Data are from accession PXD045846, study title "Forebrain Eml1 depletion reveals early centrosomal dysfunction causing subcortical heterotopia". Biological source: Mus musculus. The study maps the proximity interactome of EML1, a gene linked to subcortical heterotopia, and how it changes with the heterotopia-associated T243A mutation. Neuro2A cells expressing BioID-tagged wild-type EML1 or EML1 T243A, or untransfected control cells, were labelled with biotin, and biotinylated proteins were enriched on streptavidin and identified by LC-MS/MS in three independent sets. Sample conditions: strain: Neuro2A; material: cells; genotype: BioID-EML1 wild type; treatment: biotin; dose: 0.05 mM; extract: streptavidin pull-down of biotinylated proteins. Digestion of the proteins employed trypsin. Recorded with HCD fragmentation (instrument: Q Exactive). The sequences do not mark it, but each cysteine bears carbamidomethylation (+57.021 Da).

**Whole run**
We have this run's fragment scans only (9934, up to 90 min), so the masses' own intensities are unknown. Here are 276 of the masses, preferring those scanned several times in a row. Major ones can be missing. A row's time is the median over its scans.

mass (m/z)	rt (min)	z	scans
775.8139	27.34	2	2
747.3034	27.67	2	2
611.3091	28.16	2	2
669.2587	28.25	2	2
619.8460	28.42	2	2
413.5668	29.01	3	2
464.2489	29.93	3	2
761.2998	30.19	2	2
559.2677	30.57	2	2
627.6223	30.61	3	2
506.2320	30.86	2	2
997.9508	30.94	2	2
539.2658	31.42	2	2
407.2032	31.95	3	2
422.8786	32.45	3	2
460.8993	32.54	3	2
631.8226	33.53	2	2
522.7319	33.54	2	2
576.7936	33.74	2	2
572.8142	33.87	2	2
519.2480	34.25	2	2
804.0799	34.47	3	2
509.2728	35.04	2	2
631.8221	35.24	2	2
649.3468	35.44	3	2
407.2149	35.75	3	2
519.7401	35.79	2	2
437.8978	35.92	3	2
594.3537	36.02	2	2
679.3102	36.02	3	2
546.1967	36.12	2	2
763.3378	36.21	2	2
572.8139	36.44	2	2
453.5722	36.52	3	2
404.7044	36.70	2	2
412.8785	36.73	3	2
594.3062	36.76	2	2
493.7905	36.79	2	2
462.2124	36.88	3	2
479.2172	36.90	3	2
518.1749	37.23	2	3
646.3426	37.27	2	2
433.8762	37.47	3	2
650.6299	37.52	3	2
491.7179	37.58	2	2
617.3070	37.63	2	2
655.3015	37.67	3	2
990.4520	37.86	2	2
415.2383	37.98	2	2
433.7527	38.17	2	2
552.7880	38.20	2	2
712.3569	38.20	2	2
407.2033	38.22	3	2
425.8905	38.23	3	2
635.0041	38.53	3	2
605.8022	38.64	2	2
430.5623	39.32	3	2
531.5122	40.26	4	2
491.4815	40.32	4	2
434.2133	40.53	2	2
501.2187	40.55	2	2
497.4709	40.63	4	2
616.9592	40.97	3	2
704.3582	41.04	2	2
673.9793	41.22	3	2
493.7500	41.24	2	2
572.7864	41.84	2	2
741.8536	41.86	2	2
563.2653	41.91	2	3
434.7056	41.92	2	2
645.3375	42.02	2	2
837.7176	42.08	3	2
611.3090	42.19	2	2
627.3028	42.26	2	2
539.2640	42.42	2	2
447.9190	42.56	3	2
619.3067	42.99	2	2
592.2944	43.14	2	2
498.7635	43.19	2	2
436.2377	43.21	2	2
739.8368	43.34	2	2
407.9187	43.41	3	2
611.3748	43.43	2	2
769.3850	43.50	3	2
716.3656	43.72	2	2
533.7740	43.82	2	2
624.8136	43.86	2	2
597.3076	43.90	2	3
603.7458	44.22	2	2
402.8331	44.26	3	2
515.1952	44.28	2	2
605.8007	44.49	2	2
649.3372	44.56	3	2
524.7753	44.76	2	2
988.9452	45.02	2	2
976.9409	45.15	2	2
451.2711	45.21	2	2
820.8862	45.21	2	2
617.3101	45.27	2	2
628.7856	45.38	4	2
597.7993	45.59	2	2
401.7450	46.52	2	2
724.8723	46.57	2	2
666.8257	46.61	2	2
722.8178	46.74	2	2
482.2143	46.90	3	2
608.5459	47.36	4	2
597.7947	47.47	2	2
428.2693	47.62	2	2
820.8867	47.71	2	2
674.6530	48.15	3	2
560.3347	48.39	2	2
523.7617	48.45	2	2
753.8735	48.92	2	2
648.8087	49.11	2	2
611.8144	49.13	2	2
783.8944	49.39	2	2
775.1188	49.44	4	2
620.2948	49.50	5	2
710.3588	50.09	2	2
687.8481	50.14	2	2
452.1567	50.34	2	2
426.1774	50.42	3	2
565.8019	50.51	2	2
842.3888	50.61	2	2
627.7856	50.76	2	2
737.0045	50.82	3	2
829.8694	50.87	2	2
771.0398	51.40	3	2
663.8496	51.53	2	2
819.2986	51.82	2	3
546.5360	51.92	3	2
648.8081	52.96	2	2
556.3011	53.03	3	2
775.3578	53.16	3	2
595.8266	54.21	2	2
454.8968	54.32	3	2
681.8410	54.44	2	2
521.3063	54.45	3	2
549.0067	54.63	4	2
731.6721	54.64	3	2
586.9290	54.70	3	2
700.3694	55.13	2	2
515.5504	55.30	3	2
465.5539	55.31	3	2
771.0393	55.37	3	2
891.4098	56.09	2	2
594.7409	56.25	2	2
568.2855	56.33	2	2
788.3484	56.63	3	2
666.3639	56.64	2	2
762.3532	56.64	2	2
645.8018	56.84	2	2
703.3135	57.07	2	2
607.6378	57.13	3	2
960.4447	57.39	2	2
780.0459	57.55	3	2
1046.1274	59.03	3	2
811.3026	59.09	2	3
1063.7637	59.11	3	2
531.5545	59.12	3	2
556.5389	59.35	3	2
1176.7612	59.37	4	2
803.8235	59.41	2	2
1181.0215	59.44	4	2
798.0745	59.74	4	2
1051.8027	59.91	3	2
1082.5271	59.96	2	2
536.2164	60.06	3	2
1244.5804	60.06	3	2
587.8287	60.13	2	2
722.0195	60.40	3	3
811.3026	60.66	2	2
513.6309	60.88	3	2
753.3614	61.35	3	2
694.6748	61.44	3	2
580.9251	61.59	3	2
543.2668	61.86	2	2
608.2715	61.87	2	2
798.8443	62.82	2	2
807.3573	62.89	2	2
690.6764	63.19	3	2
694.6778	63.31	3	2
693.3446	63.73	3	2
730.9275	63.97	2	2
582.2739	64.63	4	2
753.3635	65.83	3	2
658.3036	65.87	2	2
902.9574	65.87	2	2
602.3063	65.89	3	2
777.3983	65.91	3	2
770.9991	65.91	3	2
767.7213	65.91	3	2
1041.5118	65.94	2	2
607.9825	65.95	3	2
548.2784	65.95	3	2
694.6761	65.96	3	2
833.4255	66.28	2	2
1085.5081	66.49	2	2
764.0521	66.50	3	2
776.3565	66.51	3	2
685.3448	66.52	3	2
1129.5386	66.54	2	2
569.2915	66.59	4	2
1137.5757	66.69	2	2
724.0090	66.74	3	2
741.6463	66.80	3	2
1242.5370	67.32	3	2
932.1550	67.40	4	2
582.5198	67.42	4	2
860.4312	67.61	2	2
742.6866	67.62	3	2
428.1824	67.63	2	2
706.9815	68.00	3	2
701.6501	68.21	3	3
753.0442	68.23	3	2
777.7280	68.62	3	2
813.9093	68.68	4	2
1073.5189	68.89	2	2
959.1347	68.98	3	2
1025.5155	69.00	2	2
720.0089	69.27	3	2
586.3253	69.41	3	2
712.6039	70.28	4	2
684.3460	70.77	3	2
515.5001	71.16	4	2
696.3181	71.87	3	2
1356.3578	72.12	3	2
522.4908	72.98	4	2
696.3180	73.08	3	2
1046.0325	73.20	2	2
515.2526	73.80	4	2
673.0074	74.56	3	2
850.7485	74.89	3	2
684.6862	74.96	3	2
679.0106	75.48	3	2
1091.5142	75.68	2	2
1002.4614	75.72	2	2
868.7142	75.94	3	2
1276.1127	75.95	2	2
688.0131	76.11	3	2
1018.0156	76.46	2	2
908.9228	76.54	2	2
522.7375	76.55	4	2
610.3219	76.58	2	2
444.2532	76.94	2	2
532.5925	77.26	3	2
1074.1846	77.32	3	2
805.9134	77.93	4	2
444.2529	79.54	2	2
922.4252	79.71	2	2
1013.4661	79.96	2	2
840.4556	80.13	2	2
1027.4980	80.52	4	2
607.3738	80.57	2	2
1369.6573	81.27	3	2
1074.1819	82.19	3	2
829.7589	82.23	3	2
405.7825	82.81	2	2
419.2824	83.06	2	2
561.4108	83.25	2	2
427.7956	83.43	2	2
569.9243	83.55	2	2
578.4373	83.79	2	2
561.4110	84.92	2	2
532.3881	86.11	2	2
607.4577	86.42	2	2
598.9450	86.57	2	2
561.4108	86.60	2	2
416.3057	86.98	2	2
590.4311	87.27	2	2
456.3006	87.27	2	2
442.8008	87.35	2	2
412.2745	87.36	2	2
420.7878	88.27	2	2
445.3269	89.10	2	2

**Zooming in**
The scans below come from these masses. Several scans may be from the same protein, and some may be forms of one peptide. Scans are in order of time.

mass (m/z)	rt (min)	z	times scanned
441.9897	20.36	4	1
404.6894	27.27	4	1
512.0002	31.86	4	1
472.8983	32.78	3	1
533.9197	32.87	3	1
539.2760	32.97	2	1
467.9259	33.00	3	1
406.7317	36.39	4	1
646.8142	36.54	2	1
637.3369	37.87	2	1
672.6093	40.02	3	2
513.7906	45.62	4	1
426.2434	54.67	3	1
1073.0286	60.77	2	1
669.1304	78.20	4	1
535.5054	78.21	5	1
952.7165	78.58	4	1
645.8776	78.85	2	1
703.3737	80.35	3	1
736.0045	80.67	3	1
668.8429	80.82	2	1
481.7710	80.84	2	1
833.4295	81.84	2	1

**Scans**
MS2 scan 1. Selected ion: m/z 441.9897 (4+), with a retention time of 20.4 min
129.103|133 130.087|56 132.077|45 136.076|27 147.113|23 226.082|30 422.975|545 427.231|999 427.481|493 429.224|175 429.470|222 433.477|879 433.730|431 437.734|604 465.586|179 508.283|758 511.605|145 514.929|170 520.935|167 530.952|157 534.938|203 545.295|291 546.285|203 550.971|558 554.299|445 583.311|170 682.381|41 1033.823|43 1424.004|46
Candidate: none found

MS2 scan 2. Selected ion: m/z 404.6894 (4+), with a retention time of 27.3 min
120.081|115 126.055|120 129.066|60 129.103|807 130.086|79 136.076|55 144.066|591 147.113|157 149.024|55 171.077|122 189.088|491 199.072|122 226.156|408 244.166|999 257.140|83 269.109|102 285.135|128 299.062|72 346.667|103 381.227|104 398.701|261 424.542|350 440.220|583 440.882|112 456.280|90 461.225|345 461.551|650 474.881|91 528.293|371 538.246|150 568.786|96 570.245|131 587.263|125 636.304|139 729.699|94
Candidate: DTQAM[Oxidation]KEMHFHPK
Probability: 0.90
Not ruled out: DTQAMKEM[Oxidation]HFHPK (0.10)
The site of the modification is ambiguous.
From: Pyruvate carboxylase, mitochondrial (Pc, Q05920)
Annotation for the first candidate:
244.17  y2
129.10  y1-H2O
189.09  a2
226.16  y2-H2O
528.29  y4
424.54  y10+++
398.70  y6++
147.11  y1
636.30  y10++
199.07  b2-H2O
120.08  imm. F
381.23  y3
130.09  y1-NH3

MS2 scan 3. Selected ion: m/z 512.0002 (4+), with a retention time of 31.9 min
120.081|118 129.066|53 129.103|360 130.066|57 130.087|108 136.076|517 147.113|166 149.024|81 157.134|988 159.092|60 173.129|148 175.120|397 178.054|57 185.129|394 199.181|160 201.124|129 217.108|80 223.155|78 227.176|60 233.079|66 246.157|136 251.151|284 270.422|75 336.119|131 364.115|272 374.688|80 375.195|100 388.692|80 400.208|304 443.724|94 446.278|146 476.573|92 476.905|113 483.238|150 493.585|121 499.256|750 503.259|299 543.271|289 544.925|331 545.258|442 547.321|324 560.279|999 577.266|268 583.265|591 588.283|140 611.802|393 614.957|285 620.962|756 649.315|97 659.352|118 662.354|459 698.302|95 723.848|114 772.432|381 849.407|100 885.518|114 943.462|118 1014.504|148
Candidate: ALLDGESHHAAGSHDTALSR
Probability: 0.99
From: SH3 and PX domain-containing protein 2B (Sh3pxd2b, A2AAY5)
Annotation:
157.13  a2
620.96  y18+++
583.27  y17+++
662.35  y6
545.26  y16+++ M+1
175.12  y1
185.13  b2
611.80  y12++
544.93  y16+++
547.32  y5
400.21  y7++
543.27  y11++
199.18  LL-CO internal
173.13  LS-CO internal
1014.50  y10
446.28  y4
201.12  LS internal
943.46  y9
723.85  y14++
443.72  y8++
227.18  LL internal
129.07  AG internal

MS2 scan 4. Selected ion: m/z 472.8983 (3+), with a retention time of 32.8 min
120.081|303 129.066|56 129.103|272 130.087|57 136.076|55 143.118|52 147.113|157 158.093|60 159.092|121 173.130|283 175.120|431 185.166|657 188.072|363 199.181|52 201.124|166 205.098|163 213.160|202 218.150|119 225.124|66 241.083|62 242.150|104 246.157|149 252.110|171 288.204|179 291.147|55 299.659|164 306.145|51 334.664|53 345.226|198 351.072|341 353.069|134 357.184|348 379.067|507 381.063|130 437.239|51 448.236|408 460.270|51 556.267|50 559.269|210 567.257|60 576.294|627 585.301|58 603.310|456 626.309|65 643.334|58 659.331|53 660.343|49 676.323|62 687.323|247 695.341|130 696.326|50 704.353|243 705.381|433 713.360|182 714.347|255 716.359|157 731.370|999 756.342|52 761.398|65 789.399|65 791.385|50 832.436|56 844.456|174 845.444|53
Candidate: INHNFSQQCLR
Probability: 0.99
From: Eukaryotic translation initiation factor 3 subunit D (Eif3d, O70194)
Annotation:
576.29  y4
175.12  y1
448.24  y3
120.08  imm. F
687.32  y5-NH3
704.35  y5
559.27  y4-NH3
288.20  y2
626.31  b5
158.09  y1-NH3
791.39  y6

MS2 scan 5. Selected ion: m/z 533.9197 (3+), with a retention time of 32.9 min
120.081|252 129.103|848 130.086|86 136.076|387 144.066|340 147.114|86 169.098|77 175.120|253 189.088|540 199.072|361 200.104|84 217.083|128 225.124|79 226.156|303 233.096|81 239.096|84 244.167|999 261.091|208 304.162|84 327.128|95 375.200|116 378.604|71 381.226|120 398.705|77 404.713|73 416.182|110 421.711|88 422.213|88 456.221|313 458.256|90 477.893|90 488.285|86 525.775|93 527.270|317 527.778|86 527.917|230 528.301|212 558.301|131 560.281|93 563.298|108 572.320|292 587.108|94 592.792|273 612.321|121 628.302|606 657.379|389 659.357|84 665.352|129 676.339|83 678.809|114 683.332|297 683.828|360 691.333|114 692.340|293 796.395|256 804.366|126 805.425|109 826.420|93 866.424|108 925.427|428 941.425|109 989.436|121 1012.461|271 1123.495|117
Compared with scan 2, this peptide measures about 15.99 Da lighter. Recurring here: that scan's y1, y2, y3, y4 and y6++. Shifted by that mass, divided by the ion's charge: that scan's y10++ to 628.30.
Candidate: DTQAMKEMHFHPK
Probability: 0.99
From: Pyruvate carboxylase, mitochondrial (Pc, Q05920)
Annotation:
244.17  y2
129.10  y1-H2O
628.30  y10++
189.09  a2
925.43  y7
199.07  b2-H2O
683.83  y11-NH3++
527.27  y8++
226.16  y2-H2O
683.33  y11-H2O++
692.34  y11++
592.79  y9++
796.40  y6
120.08  imm. F
527.92  precursor-H2O+++
528.30  y4
261.09  EM internal
665.35  y5
217.08  b2
804.37  b7
381.23  y3
678.81  b11++
416.18  b4
327.13  b3-H2O
147.11  y1
130.09  y1-NH3
200.10  QA internal
233.10  EM-CO internal
398.71  y6++

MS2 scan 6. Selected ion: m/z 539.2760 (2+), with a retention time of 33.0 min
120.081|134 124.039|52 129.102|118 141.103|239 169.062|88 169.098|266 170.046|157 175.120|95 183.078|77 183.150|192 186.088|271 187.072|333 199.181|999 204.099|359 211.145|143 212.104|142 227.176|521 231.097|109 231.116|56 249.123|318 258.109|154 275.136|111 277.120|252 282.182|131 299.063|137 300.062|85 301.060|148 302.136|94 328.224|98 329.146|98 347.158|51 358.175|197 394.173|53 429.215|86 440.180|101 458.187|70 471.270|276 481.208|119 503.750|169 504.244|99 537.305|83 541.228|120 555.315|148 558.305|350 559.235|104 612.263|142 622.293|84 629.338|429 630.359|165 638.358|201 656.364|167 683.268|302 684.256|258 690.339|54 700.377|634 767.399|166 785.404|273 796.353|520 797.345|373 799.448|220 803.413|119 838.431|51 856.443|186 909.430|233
Candidate: unassigned

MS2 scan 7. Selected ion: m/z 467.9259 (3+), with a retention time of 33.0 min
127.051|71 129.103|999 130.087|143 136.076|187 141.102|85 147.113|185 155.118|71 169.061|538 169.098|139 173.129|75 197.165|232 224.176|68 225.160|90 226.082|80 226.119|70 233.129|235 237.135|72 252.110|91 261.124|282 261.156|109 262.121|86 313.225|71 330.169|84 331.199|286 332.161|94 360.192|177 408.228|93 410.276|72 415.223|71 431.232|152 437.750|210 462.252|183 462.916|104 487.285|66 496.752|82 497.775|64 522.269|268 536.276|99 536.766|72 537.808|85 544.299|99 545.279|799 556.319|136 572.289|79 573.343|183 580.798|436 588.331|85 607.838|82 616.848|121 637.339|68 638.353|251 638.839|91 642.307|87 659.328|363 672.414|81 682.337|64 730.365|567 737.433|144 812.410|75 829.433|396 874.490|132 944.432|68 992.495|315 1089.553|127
Candidate: KIAPYVAHNFNK
Probability: 0.99
From: Pyruvate carboxylase, mitochondrial (Pc, Q05920)
Annotation:
129.10  y1-H2O
545.28  y9++
730.37  y6
580.80  y10++
829.43  y7
659.33  y5
992.50  y8
261.12  PY internal
522.27  y4
233.13  PY-CO internal
136.08  imm. Y
147.11  y1
573.34  b5
462.25  precursor-NH3+++
360.19  PYV internal
431.23  APYV internal
130.09  y1-NH3
169.10  AP internal
556.32  b5-NH3
1089.55  y9
261.16  y2
332.16  APY internal
408.23  y3
252.11  HN internal
225.16  b2-NH3
642.31  y5-NH3
262.12  NF internal
141.10  AP-CO internal
330.17  y5++
496.75  y8++
672.41  b6
572.29  y10-NH3++
812.41  y7-NH3
410.28  b4
536.77  y9-NH3++
415.22  y7++
313.23  b3
637.34  y11++
224.18  b2-H2O
682.34  PYVAHN internal
497.78  b9++

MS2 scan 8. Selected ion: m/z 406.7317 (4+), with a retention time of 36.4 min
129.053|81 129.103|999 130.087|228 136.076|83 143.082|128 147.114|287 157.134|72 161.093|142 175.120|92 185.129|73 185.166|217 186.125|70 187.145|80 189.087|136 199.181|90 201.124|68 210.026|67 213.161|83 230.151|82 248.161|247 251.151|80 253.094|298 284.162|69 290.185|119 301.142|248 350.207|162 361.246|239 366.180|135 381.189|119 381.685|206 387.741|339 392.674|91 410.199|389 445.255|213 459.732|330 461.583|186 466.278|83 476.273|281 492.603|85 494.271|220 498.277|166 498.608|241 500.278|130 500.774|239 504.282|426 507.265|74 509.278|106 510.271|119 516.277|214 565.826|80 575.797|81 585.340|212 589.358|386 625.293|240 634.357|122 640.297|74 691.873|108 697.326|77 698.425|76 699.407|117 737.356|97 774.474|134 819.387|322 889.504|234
Candidate: IKDHLQN[Deamidated]GKLDLTK
Probability: 0.99
From: Nucleolar RNA helicase 2 (Ddx21, Q9JIK5)
Annotation:
129.10  y1-H2O
504.28  y13+++
589.36  y5
387.74  y7++
147.11  y1
476.27  y4
248.16  y2
361.25  y3
500.77  y9-NH3++
889.50  y8
130.09  y1-NH3
494.27  b4
445.26  y8++
461.58  y12+++
366.18  DHL internal
774.47  y7
500.28  y9-H2O++
634.36  y11++
381.19  KDH internal
691.87  y12++
466.28  a4
230.15  y2-H2O
565.83  y10++

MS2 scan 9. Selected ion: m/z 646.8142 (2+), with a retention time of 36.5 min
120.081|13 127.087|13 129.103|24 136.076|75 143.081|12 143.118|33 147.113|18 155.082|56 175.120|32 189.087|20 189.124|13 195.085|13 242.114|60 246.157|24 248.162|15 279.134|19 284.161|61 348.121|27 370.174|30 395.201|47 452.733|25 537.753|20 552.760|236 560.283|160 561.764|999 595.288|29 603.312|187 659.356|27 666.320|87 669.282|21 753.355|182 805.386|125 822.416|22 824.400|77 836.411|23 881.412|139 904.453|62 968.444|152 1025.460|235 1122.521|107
Candidate: GLPGSGASAAEGYR
Probability: 0.99
From: Reproductive homeobox 2A (Rhox2a, Q9D4Y3)
Annotation:
561.76  y12++
552.76  y12-H2O++
1025.46  y11
753.36  y7
968.44  y10
881.41  y9
1122.52  y12
666.32  y6
824.40  y8
136.08  imm. Y
242.11  PGS internal
155.08  PG internal
395.20  y3
143.12  a2
175.12  y1
370.17  PGSGA internal
595.29  y5
127.09  PG-CO internal
143.08  AA internal

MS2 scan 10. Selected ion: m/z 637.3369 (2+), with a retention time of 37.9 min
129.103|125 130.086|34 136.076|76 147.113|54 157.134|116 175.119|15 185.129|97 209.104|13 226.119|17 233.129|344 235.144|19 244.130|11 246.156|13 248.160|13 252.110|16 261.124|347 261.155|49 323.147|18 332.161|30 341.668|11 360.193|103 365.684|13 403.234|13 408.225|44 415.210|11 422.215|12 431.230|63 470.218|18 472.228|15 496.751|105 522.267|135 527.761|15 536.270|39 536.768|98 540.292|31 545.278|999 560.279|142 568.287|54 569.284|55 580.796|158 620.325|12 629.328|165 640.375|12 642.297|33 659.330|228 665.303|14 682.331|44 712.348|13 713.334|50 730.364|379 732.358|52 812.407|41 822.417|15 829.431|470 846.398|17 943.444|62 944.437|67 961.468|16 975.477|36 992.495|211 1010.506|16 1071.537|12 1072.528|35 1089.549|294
Compared with scan 7, this peptide measures about 128.10 Da lighter. The peaks in common include that scan's y5, y6, y7, y8, y8++, y9, y9++ and y10++. Shifted by that mass: scan 7's b3 to 185.13 (b2 here).
Candidate: IAPYVAHNFNK
Probability: 0.99
From: Pyruvate carboxylase, mitochondrial (Pc, Q05920)
Annotation:
545.28  y9++
829.43  y7
730.36  y6
261.12  PY internal
233.13  PY-CO internal
1089.55  y9
659.33  y5
992.50  y8
580.80  y10++
522.27  y4
129.10  y1-H2O
157.13  a2
496.75  y8++
360.19  PYV internal
536.77  y9-NH3++
185.13  b2
136.08  imm. Y
431.23  APYV internal
147.11  y1
568.29  PYVAH internal
713.33  y6-NH3
261.16  y2
682.33  PYVAHN internal
408.23  y3
812.41  y7-NH3
975.48  y8-NH3
1072.53  y9-NH3
130.09  y1-NH3
642.30  y5-NH3
332.16  APY internal
470.22  AHNF internal
323.15  AHN internal
252.11  HN internal
365.68  y6++
209.10  AH internal
422.22  VAHN internal
244.13  y2-NH3

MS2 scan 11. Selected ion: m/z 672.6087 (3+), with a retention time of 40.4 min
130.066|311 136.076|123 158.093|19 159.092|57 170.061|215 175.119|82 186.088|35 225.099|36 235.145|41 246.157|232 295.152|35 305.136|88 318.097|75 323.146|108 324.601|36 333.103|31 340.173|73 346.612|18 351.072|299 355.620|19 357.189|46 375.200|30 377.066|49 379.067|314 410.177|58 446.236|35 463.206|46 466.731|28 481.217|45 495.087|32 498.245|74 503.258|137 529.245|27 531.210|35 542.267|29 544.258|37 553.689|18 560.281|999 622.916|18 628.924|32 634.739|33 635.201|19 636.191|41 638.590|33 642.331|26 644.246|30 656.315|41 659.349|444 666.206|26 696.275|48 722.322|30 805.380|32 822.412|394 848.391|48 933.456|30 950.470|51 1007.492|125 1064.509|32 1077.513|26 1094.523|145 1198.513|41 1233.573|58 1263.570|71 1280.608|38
Candidate: not identified

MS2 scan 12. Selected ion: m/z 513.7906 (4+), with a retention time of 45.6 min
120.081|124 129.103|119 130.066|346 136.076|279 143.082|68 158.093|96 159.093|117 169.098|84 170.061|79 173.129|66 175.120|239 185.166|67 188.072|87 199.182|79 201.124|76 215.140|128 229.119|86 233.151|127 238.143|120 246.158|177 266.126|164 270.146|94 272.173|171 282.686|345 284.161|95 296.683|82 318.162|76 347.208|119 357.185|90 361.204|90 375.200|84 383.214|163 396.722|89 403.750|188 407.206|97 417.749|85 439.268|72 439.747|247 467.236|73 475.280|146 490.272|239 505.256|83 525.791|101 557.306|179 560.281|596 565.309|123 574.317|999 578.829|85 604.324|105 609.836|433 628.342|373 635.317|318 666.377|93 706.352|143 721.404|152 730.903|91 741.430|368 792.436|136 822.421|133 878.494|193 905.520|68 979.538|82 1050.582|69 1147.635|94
Candidate: HQKVVEIAPATHLDPQLR
Probability: 0.99
From: Pyruvate carboxylase, mitochondrial (Pc, Q05920)
Annotation:
574.32  y10++
609.84  y11++
628.34  y5
741.43  y6
635.32  PATHLD internal
439.75  y7++
490.27  y8++
175.12  y1
878.49  y7
266.13  b2
383.21  y10+++
721.40  b6
475.28  b4-H2O
565.31  y10-H2O++
238.14  b4-H2O++
525.79  y9++
407.21  PATH internal
158.09  y1-NH3
1147.64  y10
270.15  PAT internal
666.38  y12++
730.90  y13++
361.20  b6++
229.12  VE internal
578.83  b11-H2O++
417.75  b7++
169.10  AP internal
979.54  y8
296.68  b5++
201.12  VE-CO internal
1050.58  y9
905.52  b8

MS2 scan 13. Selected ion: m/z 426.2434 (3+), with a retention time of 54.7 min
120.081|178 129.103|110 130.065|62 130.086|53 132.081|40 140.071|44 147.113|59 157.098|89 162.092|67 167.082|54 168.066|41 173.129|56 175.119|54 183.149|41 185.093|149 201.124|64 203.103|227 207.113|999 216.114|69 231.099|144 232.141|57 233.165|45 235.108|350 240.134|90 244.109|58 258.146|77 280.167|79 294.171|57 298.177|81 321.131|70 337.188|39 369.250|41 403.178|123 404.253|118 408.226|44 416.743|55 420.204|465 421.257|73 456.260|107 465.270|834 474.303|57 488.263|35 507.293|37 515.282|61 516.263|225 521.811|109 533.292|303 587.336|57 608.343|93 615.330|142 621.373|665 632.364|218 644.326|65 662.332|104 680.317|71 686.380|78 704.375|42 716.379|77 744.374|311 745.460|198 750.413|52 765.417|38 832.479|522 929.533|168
Candidate: SFIPSLVEKEK
Probability: 0.99
From: Ribosome biogenesis protein BOP1 (Bop1, P97452)
Annotation:
207.11  a2
465.27  y8++
832.48  y7
235.11  b2
533.29  y4
516.26  y4-NH3
632.36  y5
120.08  imm. F
929.53  y8
185.09  PS internal
404.25  y3
129.10  y1-H2O
521.81  y9++
456.26  y8-H2O++
157.10  PS-CO internal
298.18  IPS internal
280.17  IPS-H2O internal
258.15  y2-H2O
201.12  SL internal
515.28  y4-H2O
147.11  y1
173.13  SL-CO internal
416.74  y7++
167.08  PS-H2O internal
130.09  y1-NH3
408.23  y7-NH3++

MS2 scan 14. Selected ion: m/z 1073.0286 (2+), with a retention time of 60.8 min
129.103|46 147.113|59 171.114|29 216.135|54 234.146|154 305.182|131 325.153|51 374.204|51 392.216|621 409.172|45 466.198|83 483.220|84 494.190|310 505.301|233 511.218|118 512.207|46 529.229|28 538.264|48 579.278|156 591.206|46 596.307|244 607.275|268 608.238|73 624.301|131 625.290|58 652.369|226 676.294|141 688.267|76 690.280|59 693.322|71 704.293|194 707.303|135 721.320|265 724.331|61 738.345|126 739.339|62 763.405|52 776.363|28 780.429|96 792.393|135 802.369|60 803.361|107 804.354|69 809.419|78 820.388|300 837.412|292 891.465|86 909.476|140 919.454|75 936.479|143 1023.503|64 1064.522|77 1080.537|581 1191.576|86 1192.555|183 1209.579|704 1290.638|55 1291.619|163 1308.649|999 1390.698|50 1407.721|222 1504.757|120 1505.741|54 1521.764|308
Candidate: no reliable match

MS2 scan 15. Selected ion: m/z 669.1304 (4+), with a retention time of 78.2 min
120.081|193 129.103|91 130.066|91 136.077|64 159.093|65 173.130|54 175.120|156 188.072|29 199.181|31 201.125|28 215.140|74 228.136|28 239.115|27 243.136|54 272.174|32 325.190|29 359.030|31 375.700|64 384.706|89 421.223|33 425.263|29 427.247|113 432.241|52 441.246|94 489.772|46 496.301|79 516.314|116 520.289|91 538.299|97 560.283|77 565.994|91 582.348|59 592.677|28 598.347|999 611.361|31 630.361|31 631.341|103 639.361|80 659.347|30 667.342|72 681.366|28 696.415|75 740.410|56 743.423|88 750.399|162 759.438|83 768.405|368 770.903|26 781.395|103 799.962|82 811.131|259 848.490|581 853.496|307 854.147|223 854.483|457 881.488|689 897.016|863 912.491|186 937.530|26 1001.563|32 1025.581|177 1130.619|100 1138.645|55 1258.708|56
Candidate: IEGRPGASLPPLNLKELEKDLIDR
Probability: 0.99
From: Pyruvate carboxylase, mitochondrial (Pc, Q05920)
Annotation:
598.35  y15+++
897.02  y15++
881.49  b9
848.49  y14++
854.48  y23+++ M+1
768.41  b8
853.50  a9
811.13  y22+++
854.15  y23+++
750.40  b8-H2O
175.12  y1
516.31  y4
631.34  y5
1130.62  y9
538.30  b11++
441.25  b9++
565.99  y14+++
384.71  b8++
743.42  y12++
759.44  y6
799.96  y13++
215.14  a2
375.70  b8-H2O++
1258.71  y10
740.41  a8
173.13  SL-CO internal
243.14  b2
432.24  b9-H2O++
489.77  b10++
1001.56  y8
325.19  PLN internal
681.37  b7
228.14  LN internal
201.13  SL internal

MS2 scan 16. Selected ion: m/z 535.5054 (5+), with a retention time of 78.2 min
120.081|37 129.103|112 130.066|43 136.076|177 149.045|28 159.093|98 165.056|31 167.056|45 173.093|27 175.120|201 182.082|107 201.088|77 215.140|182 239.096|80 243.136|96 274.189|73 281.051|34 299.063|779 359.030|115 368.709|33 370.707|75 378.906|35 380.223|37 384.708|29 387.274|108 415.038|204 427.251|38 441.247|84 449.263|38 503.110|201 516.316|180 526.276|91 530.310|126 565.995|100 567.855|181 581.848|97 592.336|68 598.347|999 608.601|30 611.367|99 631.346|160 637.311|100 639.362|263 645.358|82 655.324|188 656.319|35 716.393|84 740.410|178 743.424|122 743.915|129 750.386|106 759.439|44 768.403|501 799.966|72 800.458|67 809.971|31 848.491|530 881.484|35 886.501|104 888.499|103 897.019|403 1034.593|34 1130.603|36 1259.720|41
The same neutral mass as scan 15, at another charge and at about the same time. The peaks in common include that scan's y6, y9, y12++, y13++, y14++, y14+++, y15++ and y15+++.
Candidate: IEGRPGASLPPLNLKELEKDLIDR
Probability: 0.90
From: Pyruvate carboxylase, mitochondrial (Pc, Q05920)
Annotation:
598.35  y15+++
848.49  y14++
768.40  b8
897.02  y15++
175.12  y1
215.14  a2
516.32  y4
740.41  a8
631.35  y5
743.42  y12++
750.39  b8-H2O
888.50  y15-NH3++
566.00  y14+++
243.14  b2
441.25  b9++
799.97  y13++
759.44  y6
380.22  y6++
1130.60  y9
881.48  b9
384.71  b8++

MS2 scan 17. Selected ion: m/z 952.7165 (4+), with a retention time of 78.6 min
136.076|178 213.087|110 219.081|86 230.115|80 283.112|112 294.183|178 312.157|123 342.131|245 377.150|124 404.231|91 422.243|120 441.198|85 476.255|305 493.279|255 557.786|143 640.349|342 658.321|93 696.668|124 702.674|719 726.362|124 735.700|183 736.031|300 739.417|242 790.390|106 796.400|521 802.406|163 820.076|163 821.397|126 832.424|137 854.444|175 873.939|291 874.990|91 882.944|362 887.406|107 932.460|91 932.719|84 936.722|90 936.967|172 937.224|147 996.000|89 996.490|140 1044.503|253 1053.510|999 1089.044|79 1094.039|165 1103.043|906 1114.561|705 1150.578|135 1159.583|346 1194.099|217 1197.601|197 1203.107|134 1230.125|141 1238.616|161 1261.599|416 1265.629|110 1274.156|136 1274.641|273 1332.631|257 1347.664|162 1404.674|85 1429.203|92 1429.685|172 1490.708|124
Candidate: ELEKDLIDRHGEEVTPEDVLSAAM[Oxidation]YPDVFAQFK
Probability: 0.99
From: Pyruvate carboxylase, mitochondrial (Pc, Q05920)
Annotation:
1053.51  b18++
1103.04  b19++
702.67  b18+++
1114.56  y9
1261.60  y10
882.94  b15++
1159.58  b20++
640.35  y5
476.26  y8++
736.03  b19+++ M+1
873.94  b15-H2O++
1332.63  y11
493.28  y4
1044.50  b18-H2O++
342.13  PED internal
739.42  y6
1194.10  b21-H2O++
1197.60  y10-CH4SO
735.70  b19+++
136.08  imm. Y
294.18  y2
854.44  y7
936.97  precursor-CH4SO++++ M+1
1094.04  b19-H2O++
802.41  y14++
1347.66  b24++
1238.62  b22++
937.22  precursor-CH4SO++++ M+2
557.79  y9++
1230.13  b22-NH3++
832.42  b14++
1274.16  b23++
1150.58  b20-H2O++
1203.11  b21++
377.15  SAAM[Oxidation] internal
1490.71  y13
312.16  PDV internal
422.24  y3
213.09  PD internal
1265.63  b23-NH3++
658.32  PDVFAQ internal
1429.20  b25++
404.23  y3-H2O
936.72  precursor-CH4SO++++
996.00  b17++
219.08  AM[Oxidation] internal
441.20  PEDV internal
230.12  SAA internal

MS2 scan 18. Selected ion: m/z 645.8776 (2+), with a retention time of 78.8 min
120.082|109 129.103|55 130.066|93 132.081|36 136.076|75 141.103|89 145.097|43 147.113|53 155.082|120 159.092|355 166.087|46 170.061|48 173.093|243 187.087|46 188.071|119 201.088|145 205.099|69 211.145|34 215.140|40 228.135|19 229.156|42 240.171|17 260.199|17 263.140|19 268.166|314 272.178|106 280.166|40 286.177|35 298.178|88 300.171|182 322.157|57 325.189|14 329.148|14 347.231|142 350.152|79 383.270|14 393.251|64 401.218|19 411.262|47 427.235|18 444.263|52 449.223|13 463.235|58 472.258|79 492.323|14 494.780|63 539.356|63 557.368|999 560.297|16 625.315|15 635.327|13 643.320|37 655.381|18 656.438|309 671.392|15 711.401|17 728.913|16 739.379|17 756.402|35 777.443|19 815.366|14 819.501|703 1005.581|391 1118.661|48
Candidate: ATLWYVPLSLK
Probability: 0.99
From: Cytosolic acyl coenzyme A thioester hydrolase (Acot7, Q91V12)
Annotation:
557.37  y5
819.50  y7
1005.58  y8
159.09  imm. W
268.17  b3-H2O
656.44  y6
173.09  b2
300.17  LW internal
347.23  y3
155.08  b2-H2O
272.18  LW-CO internal
298.18  PLS internal
472.26  b4
350.15  WY internal
136.08  imm. Y
494.78  y8-NH3++
539.36  y5-H2O
463.24  LWY internal
322.16  WY-CO internal
129.10  y1-H2O
147.11  y1
444.26  a4
1118.66  y9
411.26  PLSL internal
145.10  a2
215.14  TL internal
280.17  PLS-H2O internal
286.18  b3
211.15  PL internal
401.22  TLW internal
263.14  YV internal
260.20  y2
635.33  b5
449.22  WYV internal

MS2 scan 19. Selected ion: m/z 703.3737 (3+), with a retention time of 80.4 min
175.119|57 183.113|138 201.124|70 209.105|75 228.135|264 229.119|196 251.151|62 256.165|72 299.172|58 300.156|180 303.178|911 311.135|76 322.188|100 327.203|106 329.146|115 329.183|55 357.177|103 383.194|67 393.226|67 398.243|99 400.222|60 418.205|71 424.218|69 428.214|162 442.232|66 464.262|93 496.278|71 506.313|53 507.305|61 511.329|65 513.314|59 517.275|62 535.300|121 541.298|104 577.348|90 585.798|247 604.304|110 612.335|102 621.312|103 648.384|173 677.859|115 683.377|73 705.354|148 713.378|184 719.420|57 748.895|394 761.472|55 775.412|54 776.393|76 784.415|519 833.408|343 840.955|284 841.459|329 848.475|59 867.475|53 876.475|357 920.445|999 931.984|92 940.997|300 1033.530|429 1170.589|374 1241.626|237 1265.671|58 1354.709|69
Candidate: GAVEALAAALAHISGATSVDQR
Probability: 0.99
From: Nucleolar RNA helicase 2 (Ddx21, Q9JIK5)
Annotation:
920.45  y9
303.18  y2
784.42  y16++
1033.53  y10
748.90  y15++
1170.59  y11
876.48  y18++
833.41  y8
841.46  y17++ M+1
941.00  y19++
840.96  y17++
228.14  b3
585.80  y11++
1241.63  y12
229.12  VE internal
713.38  y14++
300.16  AVE internal
428.21  b5
705.35  y6
183.11  IS-H2O internal
677.86  y13++
604.30  y5
327.20  ALAA internal
541.30  b6
621.31  y12++
357.18  b4
612.34  b7
322.19  LAH internal
931.98  y19-H2O++
776.39  y7
209.11  AH internal
683.38  b8
256.17  ALA internal
418.21  y3
201.12  IS internal
1354.71  y13
393.23  ALAH internal
251.15  HI internal
517.28  y4
400.22  a5
175.12  y1
329.18  a4
775.41  y16-H2O++
867.48  y18-H2O++

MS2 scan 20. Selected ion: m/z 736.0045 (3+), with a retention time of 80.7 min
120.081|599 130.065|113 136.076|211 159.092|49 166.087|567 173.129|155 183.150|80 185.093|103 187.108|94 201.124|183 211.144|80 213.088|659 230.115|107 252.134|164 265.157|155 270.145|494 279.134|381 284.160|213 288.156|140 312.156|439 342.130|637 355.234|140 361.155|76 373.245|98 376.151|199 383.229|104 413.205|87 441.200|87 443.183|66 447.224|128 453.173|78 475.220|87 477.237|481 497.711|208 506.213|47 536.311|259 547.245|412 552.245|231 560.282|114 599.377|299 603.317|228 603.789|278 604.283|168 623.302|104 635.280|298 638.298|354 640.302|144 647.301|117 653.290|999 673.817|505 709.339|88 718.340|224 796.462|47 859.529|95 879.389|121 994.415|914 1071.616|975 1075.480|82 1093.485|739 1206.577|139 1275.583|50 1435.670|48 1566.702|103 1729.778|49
Candidate: HGEEVTPEDVLSAAMYPDVF
Probability: 0.99
From: Pyruvate carboxylase, mitochondrial (Pc, Q05920)
Annotation:
653.29  b6
994.42  b9
1093.49  b10
213.09  PD internal
342.13  PED internal
120.08  imm. F
166.09  y1
673.82  b13-H2O++
477.24  y4
312.16  PDV internal
547.25  b10++
638.30  b12-H2O++
635.28  b6-H2O
603.79  b11++
552.25  b5
718.34  b14++
136.08  imm. Y
497.71  b9++
376.15  YPD internal
201.12  VT internal
173.13  VT-CO internal
265.16  y2
640.30  y5
1206.58  b11
879.39  b8
647.30  b12++
230.12  SAA internal
185.09  PD-CO internal
1566.70  b15
709.34  b14-H2O++
475.22  YPDV internal
441.20  PEDV internal
1075.48  b10-H2O
453.17  b4
361.16  SAAM internal
1275.58  b12-H2O
1729.78  b16
1435.67  b14

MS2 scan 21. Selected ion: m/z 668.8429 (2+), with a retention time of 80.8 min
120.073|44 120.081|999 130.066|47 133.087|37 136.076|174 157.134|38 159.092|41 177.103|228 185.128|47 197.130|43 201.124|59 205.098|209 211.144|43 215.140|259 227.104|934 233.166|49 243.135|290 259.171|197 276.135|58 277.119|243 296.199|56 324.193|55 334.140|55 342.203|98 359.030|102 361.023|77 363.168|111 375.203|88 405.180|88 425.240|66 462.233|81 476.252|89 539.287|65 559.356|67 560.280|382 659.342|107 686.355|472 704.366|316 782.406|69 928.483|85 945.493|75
Candidate: no confident match

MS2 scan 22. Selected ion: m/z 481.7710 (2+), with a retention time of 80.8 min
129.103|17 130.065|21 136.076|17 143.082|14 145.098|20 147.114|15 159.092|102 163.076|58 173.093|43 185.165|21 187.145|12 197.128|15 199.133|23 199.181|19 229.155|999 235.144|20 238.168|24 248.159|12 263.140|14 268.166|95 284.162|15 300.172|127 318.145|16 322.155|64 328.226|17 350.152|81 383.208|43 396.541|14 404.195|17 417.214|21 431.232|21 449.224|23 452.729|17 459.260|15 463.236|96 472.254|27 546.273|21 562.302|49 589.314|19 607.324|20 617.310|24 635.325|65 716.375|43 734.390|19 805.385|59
Compared with scan 18, the neutral mass is about 328.21 Da lighter. Recurring here: that scan's b2, b4 and b5. Shifted by that mass: scan 18's y5 to 229.16 (y2 here), y6 to 328.23 (y3 here).
Candidate: ATLWYVPL
Probability: 0.90
From: Cytosolic acyl coenzyme A thioester hydrolase (Acot7, Q91V12)
Annotation:
229.16  y2
300.17  LW internal
159.09  imm. W
463.24  LWY internal
268.17  b3-H2O
350.15  WY internal
635.33  b5
322.16  WY-CO internal
562.30  LWYV internal
173.09  b2
716.38  b6-H2O
472.25  b4
617.31  b5-H2O
449.22  WYV internal
546.27  WYVP internal
235.14  YV-CO internal
607.32  a5
145.10  a2
734.39  b6
136.08  imm. Y
328.23  y3
197.13  VP internal
263.14  YV internal

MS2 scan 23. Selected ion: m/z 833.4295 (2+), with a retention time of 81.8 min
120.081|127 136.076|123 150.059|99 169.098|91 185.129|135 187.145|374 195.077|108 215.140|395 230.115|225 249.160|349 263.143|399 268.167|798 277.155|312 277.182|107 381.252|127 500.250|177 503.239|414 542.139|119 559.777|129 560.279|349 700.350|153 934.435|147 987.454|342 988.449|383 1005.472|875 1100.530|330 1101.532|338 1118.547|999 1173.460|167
Candidate: TQGNVFATDAILATLM
Probability: 0.90
From: Eukaryotic translation initiation factor 3 subunit D (Eif3d, O70194)
Annotation:
1118.55  b11
1005.47  b10
263.14  y2
215.14  TL internal
988.45  b10-NH3
187.15  TL-CO internal
987.45  b10-H2O
1101.53  b11-NH3
1100.53  b11-H2O
230.12  b2
500.25  b5
700.35  b7-H2O
934.44  b9
185.13  AI internal
120.08  imm. F
150.06  y1

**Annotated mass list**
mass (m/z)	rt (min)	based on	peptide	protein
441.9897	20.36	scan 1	not assigned	-
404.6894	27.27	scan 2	DTQAM[Oxidation]KEMHFHPK (site uncertain)	Pc
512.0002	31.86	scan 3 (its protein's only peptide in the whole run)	ALLDGESHHAAGSHDTALSR	Sh3pxd2b (rests on one peptide)
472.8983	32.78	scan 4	INHNFSQQCLR	Eif3d
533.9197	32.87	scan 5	DTQAMKEMHFHPK	Pc
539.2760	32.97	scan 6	not assigned	-
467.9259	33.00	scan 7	KIAPYVAHNFNK	Pc
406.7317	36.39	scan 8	IKDHLQN[Deamidated]GKLDLTK	Ddx21
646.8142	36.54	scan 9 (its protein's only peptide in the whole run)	GLPGSGASAAEGYR	Rhox2a (rests on one peptide)
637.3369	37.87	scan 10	IAPYVAHNFNK	Pc
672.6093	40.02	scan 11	not assigned	-
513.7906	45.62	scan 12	HQKVVEIAPATHLDPQLR	Pc
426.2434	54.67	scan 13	SFIPSLVEKEK	Bop1
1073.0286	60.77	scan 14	not assigned	-
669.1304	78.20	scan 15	IEGRPGASLPPLNLKELEKDLIDR	Pc
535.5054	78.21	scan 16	IEGRPGASLPPLNLKELEKDLIDR	Pc
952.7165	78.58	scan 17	ELEKDLIDRHGEEVTPEDVLSAAM[Oxidation]YPDVFAQFK	Pc
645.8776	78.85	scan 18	ATLWYVPLSLK	Acot7
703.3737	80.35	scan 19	GAVEALAAALAHISGATSVDQR	Ddx21
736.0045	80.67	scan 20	HGEEVTPEDVLSAAMYPDVF	Pc
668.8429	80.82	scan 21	not assigned	-
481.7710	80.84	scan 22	ATLWYVPL	Acot7
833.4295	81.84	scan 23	TQGNVFATDAILATLM	Eif3d

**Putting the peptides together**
- Scans 2, 5, 7, 10, 12, 15, 16, 17 and 20: 7 peptides of Pyruvate carboxylase, mitochondrial (Pc, Q05920). These scans cover residues 271-288, 589-600, 974-1021 and 1091-1103 of its 1178 residues.
- Scans 4 and 23: 2 peptides of Eukaryotic translation initiation factor 3 subunit D (Eif3d, O70194). These scans cover residues 241-256 and 319-329 of its 548 residues.
- Scans 8 and 19: 2 peptides of Nucleolar RNA helicase 2 (Ddx21, Q9JIK5). These scans cover residues 391-404 and 678-699 of its 851 residues.
- Scans 18 and 22: 2 peptides of Cytosolic acyl coenzyme A thioester hydrolase (Acot7, Q91V12). These scans cover residues 159-169 of its 381 residues.